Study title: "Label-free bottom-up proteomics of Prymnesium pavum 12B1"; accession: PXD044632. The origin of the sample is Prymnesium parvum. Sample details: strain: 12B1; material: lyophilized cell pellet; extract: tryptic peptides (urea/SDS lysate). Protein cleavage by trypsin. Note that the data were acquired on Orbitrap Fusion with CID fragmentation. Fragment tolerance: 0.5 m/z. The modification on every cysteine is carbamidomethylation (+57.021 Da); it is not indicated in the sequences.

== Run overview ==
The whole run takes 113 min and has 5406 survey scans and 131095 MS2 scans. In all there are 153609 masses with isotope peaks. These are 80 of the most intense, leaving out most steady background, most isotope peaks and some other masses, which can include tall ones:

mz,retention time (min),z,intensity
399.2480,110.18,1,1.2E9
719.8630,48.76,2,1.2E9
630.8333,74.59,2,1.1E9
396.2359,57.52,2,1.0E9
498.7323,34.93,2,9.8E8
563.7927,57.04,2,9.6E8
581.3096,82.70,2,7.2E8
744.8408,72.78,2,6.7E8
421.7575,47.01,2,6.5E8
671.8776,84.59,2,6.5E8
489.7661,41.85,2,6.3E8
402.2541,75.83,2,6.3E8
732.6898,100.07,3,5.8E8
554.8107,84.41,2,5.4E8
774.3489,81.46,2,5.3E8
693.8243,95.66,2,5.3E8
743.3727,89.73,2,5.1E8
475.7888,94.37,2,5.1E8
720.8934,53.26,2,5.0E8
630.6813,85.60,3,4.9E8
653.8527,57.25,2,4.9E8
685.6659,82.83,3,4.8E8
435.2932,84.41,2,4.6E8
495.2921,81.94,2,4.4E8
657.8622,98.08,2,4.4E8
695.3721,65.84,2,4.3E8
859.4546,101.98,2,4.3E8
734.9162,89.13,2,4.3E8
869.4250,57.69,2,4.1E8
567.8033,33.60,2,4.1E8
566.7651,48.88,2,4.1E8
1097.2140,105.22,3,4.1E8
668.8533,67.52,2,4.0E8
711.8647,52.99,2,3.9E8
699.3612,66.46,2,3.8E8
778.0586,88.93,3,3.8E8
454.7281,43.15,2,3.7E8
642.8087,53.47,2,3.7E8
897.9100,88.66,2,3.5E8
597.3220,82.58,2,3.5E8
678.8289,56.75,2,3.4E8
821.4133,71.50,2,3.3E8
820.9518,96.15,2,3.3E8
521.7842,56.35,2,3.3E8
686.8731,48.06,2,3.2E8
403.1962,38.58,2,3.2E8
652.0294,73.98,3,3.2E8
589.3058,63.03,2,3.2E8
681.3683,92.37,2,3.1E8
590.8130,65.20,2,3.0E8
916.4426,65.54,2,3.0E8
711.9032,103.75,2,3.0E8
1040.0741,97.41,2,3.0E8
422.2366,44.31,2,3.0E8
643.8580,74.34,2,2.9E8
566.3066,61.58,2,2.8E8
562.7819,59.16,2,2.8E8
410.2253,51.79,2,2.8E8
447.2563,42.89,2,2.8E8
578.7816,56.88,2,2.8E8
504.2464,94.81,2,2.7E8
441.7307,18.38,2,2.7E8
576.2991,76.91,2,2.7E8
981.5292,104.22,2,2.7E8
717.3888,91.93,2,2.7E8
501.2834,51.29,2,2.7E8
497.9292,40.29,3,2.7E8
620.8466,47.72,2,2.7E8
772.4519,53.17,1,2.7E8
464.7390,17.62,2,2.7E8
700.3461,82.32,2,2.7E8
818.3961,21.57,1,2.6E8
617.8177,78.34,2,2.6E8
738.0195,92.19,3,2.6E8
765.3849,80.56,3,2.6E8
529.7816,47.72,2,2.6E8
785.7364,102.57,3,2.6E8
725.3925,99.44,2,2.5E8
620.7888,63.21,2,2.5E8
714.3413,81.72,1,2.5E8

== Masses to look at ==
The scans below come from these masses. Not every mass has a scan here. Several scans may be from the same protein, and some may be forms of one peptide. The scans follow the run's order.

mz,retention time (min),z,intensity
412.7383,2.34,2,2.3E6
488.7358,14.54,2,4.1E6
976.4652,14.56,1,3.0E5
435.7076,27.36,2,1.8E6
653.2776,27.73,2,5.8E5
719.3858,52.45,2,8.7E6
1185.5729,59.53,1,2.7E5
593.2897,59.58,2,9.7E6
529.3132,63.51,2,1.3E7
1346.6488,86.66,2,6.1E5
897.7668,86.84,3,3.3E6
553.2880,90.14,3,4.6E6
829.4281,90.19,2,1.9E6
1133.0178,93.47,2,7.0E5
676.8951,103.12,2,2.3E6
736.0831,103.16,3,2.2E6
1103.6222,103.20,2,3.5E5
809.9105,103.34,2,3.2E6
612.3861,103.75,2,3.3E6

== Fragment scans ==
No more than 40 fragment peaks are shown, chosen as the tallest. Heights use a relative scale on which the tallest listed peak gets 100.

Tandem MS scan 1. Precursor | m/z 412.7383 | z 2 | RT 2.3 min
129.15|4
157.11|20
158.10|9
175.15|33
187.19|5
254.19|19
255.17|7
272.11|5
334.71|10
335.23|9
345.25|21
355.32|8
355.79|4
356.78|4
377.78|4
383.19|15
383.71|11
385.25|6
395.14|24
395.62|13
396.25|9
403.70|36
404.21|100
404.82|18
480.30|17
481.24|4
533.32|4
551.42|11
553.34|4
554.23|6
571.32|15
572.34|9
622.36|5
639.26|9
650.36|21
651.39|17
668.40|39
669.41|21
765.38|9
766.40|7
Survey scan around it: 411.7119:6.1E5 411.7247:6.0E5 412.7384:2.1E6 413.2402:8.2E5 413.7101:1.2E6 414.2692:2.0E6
Match: RPPEAVR
Reliability: 80%
Could also be: none close
Protein: Malic enzyme (AB1Y20_021326, A0AB34JLQ1), if the peptide is right
Peak labels: 129.15 (a1); 157.11 (y1-H2O); 175.15 (y1); 254.19 (b2); 334.71 (y6²⁺); 345.25 (y3); 403.70 (p-H2O²⁺); 480.30 (b4); 481.24 (b4 iso1); 533.32 (b5-H2O); 551.42 (b5); 553.34 (y5-H2O); 554.23 (y5-NH3); 571.32 (y5); 622.36 (a6); 650.36 (b6); 668.40 (y6); 669.41 (y6 iso1)

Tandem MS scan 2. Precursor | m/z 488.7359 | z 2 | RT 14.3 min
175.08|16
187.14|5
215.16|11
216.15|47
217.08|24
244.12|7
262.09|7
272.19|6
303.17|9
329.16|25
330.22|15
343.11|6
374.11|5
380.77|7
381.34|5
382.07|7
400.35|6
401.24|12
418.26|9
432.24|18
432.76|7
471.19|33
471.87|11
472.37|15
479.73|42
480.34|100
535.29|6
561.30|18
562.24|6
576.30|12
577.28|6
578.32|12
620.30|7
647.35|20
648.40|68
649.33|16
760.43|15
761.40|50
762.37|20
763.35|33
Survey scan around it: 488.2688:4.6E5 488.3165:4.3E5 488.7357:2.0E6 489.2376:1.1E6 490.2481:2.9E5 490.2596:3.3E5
Match: TNLSEEQR
Reliability: 95%
Could also be: none close
Protein: Malic enzyme (AB1Y20_021326, A0AB34JLQ1)
Peak labels: 175.08 (y1); 216.15 (b2); 272.19 (y4-H2O²⁺); 303.17 (y2); 329.16 (b3); 381.34 (y6²⁺); 432.24 (y3); 479.73 (p-H2O²⁺); 561.30 (y4); 562.24 (y4 iso1); 648.40 (y5); 649.33 (y5 iso1); 761.40 (y6); 762.37 (y6 iso1)

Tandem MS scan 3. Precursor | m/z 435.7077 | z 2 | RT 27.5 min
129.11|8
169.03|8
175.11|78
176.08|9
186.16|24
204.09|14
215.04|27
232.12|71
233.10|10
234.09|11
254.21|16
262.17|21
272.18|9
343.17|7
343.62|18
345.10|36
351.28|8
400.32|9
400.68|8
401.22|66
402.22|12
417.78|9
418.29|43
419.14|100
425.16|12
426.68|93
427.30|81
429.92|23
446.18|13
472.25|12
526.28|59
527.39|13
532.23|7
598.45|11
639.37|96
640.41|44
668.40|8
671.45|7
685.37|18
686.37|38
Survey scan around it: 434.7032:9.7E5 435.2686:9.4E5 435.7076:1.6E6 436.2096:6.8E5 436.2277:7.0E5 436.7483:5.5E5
Match: ACLTYSR
Reliability: 99%
Could also be: none close
Protein: Malic enzyme (AB1Y20_021326, A0AB34JLQ1)
Peak labels: 175.11 (y1); 204.09 (a2); 232.12 (b2); 262.17 (y2); 345.10 (b3); 400.32 (y6²⁺); 425.16 (y3); 426.68 (p-H2O²⁺); 446.18 (b4); 526.28 (y4); 527.39 (y4 iso1); 639.37 (y5); 640.41 (y5 iso1)

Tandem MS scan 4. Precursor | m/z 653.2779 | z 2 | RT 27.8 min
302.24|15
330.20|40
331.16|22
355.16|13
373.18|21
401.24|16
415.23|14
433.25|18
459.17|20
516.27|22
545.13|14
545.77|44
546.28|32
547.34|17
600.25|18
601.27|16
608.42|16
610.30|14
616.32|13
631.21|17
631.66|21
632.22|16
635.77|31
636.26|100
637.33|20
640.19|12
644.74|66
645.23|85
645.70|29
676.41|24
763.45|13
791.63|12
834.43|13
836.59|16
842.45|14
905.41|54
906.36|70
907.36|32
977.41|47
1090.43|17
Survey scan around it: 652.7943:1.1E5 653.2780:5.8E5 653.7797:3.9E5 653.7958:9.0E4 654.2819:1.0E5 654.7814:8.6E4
Match: TDLADDENGEAR
Reliability: 99%
Could also be: none close
Protein: Folate-Biopterin Transporter (FBT) Family (AB1Y20_017602, A0AB34JM83)
Peak labels: 302.24 (a3); 330.20 (b3); 373.18 (a4); 401.24 (b4); 415.23 (y4-NH3); 516.27 (b5); 546.28 (y5); 631.21 (b6); 644.74 (p-H2O²⁺); 645.23 (p-NH3²⁺); 905.41 (y8)

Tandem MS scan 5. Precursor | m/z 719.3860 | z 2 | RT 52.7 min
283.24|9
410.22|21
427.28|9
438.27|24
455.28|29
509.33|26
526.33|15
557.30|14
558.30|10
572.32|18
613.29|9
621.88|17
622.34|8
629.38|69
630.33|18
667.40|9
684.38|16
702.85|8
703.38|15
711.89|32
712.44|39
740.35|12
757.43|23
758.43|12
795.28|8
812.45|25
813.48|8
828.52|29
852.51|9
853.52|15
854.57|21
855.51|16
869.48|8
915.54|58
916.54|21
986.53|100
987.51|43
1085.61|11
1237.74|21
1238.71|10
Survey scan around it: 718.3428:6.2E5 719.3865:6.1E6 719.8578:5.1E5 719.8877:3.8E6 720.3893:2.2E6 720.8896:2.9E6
Match: no confident match

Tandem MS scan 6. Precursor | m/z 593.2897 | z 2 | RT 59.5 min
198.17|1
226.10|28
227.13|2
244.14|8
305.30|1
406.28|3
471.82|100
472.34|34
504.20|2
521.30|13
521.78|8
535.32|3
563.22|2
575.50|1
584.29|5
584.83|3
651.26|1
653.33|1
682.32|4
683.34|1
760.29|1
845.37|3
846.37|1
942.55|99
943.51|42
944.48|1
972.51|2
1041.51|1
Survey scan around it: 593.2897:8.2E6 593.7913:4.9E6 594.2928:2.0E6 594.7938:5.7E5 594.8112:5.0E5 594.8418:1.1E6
Match: GSVPYFETSAK
Reliability: 99%
Could also be: none close
Protein: Uncharacterized protein (AB1Y20_016688, A0AB34IBH6)
Peak labels: 226.10 (b3-H2O); 244.14 (b3); 406.28 (y4); 471.82 (y8²⁺); 521.30 (y9²⁺); 535.32 (y5); 584.29 (p-H2O²⁺); 682.32 (y6); 683.34 (y6 iso1); 845.37 (y7); 846.37 (y7 iso1); 942.55 (y8); 943.51 (y8 iso1)

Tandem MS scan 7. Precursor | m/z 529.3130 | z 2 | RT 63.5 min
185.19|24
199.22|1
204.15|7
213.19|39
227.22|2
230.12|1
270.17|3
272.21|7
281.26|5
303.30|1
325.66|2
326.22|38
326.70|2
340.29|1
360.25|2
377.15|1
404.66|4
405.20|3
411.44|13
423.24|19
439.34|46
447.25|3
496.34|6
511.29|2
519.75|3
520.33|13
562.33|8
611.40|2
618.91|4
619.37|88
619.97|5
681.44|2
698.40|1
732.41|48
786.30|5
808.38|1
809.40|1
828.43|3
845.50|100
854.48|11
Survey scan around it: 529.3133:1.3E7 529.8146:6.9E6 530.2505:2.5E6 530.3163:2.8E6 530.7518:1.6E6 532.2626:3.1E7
Match: VIILGDSGVGK
Reliability: 35%
Could also be: none close
Protein: Uncharacterized protein (AB1Y20_016688, A0AB34IBH6), if the peptide is right
Peak labels: 185.19 (a2); 204.15 (y2); 213.19 (b2); 303.30 (y3); 326.22 (b3); 360.25 (y4); 411.44 (a4); 423.24 (y9²⁺); 439.34 (b4); 447.25 (y5); 496.34 (b5); 520.33 (p-H2O²⁺); 562.33 (y6); 611.40 (b6); 619.37 (y7); 681.44 (b7-NH3); 698.40 (b7); 732.41 (y8); 828.43 (y9-NH3); 845.50 (y9); 854.48 (b9)

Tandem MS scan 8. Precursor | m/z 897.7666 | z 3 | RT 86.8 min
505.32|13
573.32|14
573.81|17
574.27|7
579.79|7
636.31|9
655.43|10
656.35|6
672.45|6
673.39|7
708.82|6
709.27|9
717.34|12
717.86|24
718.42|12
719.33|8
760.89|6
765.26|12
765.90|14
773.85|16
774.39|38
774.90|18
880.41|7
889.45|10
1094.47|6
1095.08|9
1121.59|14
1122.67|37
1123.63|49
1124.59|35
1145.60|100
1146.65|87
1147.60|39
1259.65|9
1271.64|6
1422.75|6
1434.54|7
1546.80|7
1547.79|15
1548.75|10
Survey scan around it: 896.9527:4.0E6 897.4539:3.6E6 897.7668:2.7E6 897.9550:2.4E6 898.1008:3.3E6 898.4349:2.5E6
Match: NALKQDNEEDIYLPDTIDVTEQK
Reliability: 60%
Could also be: none close
Protein: Uncharacterized protein (AB1Y20_016688, A0AB34IBH6), if the peptide is right
Peak labels: 505.32 (y4); 573.32 (y10²⁺); 717.34 (b12²⁺); 765.26 (b13-H2O²⁺ or b13-NH3²⁺); 773.85 (b13²⁺); 1094.47 (b19²⁺); 1145.60 (y10); 1146.65 (y10 iso1); 1546.80 (b13)

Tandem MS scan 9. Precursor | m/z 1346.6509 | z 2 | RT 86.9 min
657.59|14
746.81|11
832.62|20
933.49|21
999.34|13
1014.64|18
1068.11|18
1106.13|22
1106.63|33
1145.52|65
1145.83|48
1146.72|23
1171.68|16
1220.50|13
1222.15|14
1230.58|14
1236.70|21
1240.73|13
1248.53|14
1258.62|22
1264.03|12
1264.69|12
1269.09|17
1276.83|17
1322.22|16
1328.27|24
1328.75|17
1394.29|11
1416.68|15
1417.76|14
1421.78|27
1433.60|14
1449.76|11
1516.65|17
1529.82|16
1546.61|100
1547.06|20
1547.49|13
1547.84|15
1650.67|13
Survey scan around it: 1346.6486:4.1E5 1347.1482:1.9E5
Match: NALKQDNEEDIYLPDTIDVTEQK selected as M+1
Reliability: 60%
Could also be: none close
Protein: Uncharacterized protein (AB1Y20_016688, A0AB34IBH6), if the peptide is right
Peak labels: 832.62 (y7); 933.49 (y8); 1014.64 (a9); 1145.52 (y10); 1240.73 (y11-H2O); 1258.62 (y11); 1416.68 (b12-NH3); 1417.76 (b12-NH3 iso1); 1421.78 (y12); 1433.60 (b12); 1529.82 (b13-NH3); 1546.61 (b13)

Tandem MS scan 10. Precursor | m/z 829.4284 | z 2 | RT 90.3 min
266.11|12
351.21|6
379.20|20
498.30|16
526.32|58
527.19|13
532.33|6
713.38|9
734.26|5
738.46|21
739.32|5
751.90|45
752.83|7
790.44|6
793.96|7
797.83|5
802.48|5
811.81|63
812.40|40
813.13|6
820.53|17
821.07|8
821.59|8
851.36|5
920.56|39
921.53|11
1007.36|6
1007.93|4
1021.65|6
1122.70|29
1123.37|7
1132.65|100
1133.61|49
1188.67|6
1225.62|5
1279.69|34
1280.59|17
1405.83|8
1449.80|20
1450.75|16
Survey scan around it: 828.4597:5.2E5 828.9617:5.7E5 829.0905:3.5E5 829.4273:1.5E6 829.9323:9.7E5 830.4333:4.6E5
Match: AHGLFPDPEVALTYK
Reliability: 99%
Could also be: none close
Protein: Chlorophyll a-b binding protein, chloroplastic (AB1Y20_019257, A0AB34JRV6)
Peak labels: 266.11 (b3); 351.21 (a4); 379.20 (b4); 498.30 (a5); 526.32 (b5); 527.19 (b5 iso1); 532.33 (b10²⁺); 738.46 (b7); 739.32 (b7 iso1); 793.96 (y14²⁺); 820.53 (p-H2O²⁺); 920.56 (y8); 921.53 (y8 iso1); 1132.65 (y10); 1133.61 (y10 iso1); 1279.69 (y11); 1280.59 (y11 iso1); 1449.80 (y13); 1450.75 (y13 iso1)

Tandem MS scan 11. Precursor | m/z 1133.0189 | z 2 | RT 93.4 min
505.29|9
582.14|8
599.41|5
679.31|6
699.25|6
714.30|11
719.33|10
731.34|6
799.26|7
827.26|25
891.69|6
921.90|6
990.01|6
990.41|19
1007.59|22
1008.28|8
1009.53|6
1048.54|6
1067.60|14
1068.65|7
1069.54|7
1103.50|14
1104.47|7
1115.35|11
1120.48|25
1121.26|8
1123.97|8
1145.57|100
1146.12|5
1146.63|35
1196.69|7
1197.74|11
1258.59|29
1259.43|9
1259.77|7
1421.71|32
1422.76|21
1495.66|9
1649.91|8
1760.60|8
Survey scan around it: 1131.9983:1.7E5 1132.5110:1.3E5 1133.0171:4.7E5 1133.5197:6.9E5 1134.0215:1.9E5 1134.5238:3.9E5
Match: QDNEEDIYLPDTIDVTEQK
Reliability: 99%
Could also be: none close
Protein: Uncharacterized protein (AB1Y20_016688, A0AB34IBH6)
Peak labels: 505.29 (y4); 714.30 (b6-NH3); 719.33 (y6); 731.34 (b6); 827.26 (b7-NH3); 990.41 (b8-NH3); 1007.59 (b8); 1048.54 (y9); 1103.50 (b9-NH3); 1104.47 (b9-NH3 iso1); 1120.48 (b9); 1123.97 (p-H2O²⁺); 1145.57 (y10); 1258.59 (y11); 1259.43 (y11 iso1); 1421.71 (y12); 1422.76 (y12 iso1); 1649.91 (y14)

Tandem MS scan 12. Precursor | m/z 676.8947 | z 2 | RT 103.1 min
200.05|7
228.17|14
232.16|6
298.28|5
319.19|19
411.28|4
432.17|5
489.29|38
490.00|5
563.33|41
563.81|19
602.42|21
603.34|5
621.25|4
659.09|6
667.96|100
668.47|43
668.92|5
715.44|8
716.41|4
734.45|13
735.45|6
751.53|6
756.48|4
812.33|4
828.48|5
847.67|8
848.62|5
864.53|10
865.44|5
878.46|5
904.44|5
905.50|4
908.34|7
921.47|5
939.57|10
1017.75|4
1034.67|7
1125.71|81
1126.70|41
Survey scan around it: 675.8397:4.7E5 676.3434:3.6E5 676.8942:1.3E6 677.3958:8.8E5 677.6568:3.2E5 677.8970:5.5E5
Match: QVPAELILGLSGR
Reliability: 99%
Could also be: none close
Protein: Malic enzyme (AB1Y20_021326, A0AB34JLQ1)
Peak labels: 200.05 (a2); 228.17 (b2); 232.16 (y2); 319.19 (y3); 432.17 (y4); 489.29 (y5); 563.33 (y11²⁺); 602.42 (y6); 603.34 (y6 iso1); 621.25 (b6-NH3); 667.96 (p-H2O²⁺); 715.44 (y7); 716.41 (y7 iso1); 734.45 (b7-NH3); 735.45 (b7-NH3 iso1); 751.53 (b7); 828.48 (y8); 864.53 (b8); 865.44 (b8 iso1); 904.44 (b9-NH3); 921.47 (b9); 939.57 (y9-H2O); 1017.75 (b10-NH3); 1034.67 (b10); 1125.71 (y11); 1126.70 (y11 iso1)

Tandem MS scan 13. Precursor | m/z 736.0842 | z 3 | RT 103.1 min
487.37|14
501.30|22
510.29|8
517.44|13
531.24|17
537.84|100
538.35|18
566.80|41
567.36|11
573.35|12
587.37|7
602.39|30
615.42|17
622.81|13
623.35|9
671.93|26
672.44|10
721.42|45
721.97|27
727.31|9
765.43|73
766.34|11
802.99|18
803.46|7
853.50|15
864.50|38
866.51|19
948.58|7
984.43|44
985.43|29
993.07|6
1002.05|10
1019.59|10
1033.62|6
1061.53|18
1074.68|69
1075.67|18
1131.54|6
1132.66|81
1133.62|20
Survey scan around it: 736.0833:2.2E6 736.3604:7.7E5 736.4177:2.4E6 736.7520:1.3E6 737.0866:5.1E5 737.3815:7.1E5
Match: VLIDHIQEIAPLVYTPTVGK
Reliability: 90%
Could also be: none close
Protein: Malic enzyme (AB1Y20_021326, A0AB34JLQ1)
Peak labels: 501.30 (y5); 531.24 (b9²⁺); 537.84 (y10²⁺); 566.80 (b10²⁺); 573.35 (y11²⁺); 602.39 (y6); 615.42 (b11²⁺); 671.93 (b12²⁺); 721.42 (b13²⁺); 765.43 (y7); 766.34 (y7 iso1); 802.99 (b14²⁺); 853.50 (b15²⁺); 864.50 (y8); 948.58 (b8); 993.07 (b18-H2O²⁺); 1002.05 (b18²⁺); 1033.62 (a9); 1061.53 (b9); 1074.68 (y10); 1075.67 (y10 iso1); 1132.66 (b10); 1133.62 (b10 iso1)

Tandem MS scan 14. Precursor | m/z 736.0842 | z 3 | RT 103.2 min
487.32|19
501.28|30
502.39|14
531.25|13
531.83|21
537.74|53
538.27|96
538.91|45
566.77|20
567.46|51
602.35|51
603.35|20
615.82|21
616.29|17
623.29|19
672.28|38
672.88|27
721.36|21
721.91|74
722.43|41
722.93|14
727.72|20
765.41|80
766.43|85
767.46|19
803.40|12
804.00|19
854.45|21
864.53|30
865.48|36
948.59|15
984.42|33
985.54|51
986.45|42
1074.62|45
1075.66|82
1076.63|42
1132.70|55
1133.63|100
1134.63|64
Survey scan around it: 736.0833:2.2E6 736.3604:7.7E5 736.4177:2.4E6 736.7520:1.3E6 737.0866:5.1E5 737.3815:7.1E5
Same precursor as scan 13 and at about the same time. The peaks in common include that scan's b13²⁺, b14²⁺, y5, y6, y7, y8, y10 and y10²⁺.
Match: VLIDHIQEIAPLVYTPTVGK
Reliability: 90%
Could also be: none close
Protein: Malic enzyme (AB1Y20_021326, A0AB34JLQ1)
Peak labels: 501.28 (y5); 502.39 (y5 iso1); 531.25 (b9²⁺); 538.27 (y10²⁺); 566.77 (b10²⁺); 602.35 (y6); 603.35 (y6 iso1); 615.82 (b11²⁺); 672.28 (b12²⁺); 721.91 (b13²⁺); 765.41 (y7); 803.40 (b14²⁺); 864.53 (y8); 948.59 (b8); 1074.62 (y10); 1132.70 (b10)

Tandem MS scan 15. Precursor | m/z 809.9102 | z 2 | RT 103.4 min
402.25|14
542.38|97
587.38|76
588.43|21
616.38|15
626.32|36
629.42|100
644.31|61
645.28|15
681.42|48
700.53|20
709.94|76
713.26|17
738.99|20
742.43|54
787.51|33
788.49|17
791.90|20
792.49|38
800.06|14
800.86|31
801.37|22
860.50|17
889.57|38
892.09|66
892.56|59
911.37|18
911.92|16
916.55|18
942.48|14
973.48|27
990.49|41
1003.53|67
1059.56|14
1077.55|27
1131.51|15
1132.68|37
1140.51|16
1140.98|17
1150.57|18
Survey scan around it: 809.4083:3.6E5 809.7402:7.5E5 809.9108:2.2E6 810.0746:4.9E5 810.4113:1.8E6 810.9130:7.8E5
Match: AEGPNFNFLSPLNAK
Reliability: 99%
Could also be: none close
Protein: Malic enzyme (AB1Y20_021326, A0AB34JLQ1)
Peak labels: 542.38 (y5); 616.38 (b6); 629.42 (y6); 681.42 (y12²⁺); 709.94 (y13²⁺); 713.26 (b7-NH3); 742.43 (y7); 800.86 (p-H2O²⁺); 889.57 (y8); 973.48 (b9-NH3); 990.49 (b9); 1003.53 (y9); 1059.56 (b10-H2O); 1077.55 (b10); 1150.57 (y10)

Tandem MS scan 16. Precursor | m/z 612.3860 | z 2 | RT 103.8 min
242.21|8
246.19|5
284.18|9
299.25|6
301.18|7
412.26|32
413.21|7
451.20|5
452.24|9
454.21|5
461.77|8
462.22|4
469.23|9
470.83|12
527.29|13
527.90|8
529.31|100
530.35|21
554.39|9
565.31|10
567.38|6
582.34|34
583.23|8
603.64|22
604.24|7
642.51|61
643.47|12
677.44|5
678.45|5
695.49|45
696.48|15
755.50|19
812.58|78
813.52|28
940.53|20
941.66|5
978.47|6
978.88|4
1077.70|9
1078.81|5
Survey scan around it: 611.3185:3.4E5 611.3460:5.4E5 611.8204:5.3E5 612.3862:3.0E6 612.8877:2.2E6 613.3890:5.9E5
Match: LGLQGLLPSVVK
Reliability: 99%
Could also be: none close
Protein: Malic enzyme (AB1Y20_021326, A0AB34JLQ1)
Peak labels: 246.19 (y2); 284.18 (b3); 412.26 (b4); 413.21 (b4 iso1); 451.20 (b5-H2O); 452.24 (b5-NH3); 461.77 (y9-H2O²⁺); 469.23 (b5); 470.83 (y9²⁺); 527.29 (y10²⁺); 529.31 (y5); 530.35 (y5 iso1); 554.39 (a6); 565.31 (b6-NH3); 582.34 (b6); 583.23 (b6 iso1); 603.64 (p-H2O²⁺); 642.51 (y6); 643.47 (y6 iso1); 677.44 (b7-H2O); 695.49 (b7); 696.48 (b7 iso1); 755.50 (y7); 812.58 (y8); 813.52 (y8 iso1); 940.53 (y9); 941.66 (y9 iso1); 978.47 (b10); 1077.70 (b11); 1078.81 (b11 iso1)

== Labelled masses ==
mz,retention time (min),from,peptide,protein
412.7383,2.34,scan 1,RPPEAVR (uncertain),"Malic enzyme (A0AB34JLQ1), if the peptide is right"
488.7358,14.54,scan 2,TNLSEEQR,Malic enzyme (A0AB34JLQ1)
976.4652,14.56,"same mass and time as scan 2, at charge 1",TNLSEEQR,Malic enzyme (A0AB34JLQ1)
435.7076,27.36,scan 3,ACLTYSR,Malic enzyme (A0AB34JLQ1)
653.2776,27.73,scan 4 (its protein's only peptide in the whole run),TDLADDENGEAR,Folate-Biopterin Transporter (FBT) Family (A0AB34JM83) (rests on one peptide)
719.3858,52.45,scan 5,unknown,-
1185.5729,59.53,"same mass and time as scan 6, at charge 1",GSVPYFETSAK,Uncharacterized protein (A0AB34IBH6)
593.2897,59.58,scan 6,GSVPYFETSAK,Uncharacterized protein (A0AB34IBH6)
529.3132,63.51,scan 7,VIILGDSGVGK (only a guess),"Uncharacterized protein (A0AB34IBH6), if the peptide is right"
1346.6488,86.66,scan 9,NALKQDNEEDIYLPDTIDVTEQK selected as M+1 (uncertain),"Uncharacterized protein (A0AB34IBH6), if the peptide is right"
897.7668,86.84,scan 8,NALKQDNEEDIYLPDTIDVTEQK (uncertain),"Uncharacterized protein (A0AB34IBH6), if the peptide is right"
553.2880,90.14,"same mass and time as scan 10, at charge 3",AHGLFPDPEVALTYK,"Chlorophyll a-b binding protein, chloroplastic (A0AB34JRV6)"
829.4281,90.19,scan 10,AHGLFPDPEVALTYK,"Chlorophyll a-b binding protein, chloroplastic (A0AB34JRV6)"
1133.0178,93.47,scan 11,QDNEEDIYLPDTIDVTEQK,Uncharacterized protein (A0AB34IBH6)
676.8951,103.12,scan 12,QVPAELILGLSGR,Malic enzyme (A0AB34JLQ1)
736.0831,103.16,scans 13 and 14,VLIDHIQEIAPLVYTPTVGK,Malic enzyme (A0AB34JLQ1)
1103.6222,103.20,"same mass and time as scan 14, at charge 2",VLIDHIQEIAPLVYTPTVGK,Malic enzyme (A0AB34JLQ1)
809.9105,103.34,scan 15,AEGPNFNFLSPLNAK,Malic enzyme (A0AB34JLQ1)
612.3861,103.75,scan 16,LGLQGLLPSVVK,Malic enzyme (A0AB34JLQ1)

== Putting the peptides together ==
- Scans 2, 3, 12, 13, 14, 15 and 16: 6 peptides of Malic enzyme (AB1Y20_021326, A0AB34JLQ1). These scans cover residues 48-62, 89-100, 140-166, 398-405 and 424-436 of its 612 residues. Scan 1 may belong here too.
- Scans 6 and 11: 2 peptides of Uncharacterized protein (AB1Y20_016688, A0AB34IBH6). These scans cover residues 147-157 and 176-194 of its 204 residues. Scans 7, 8 and 9 may belong here too.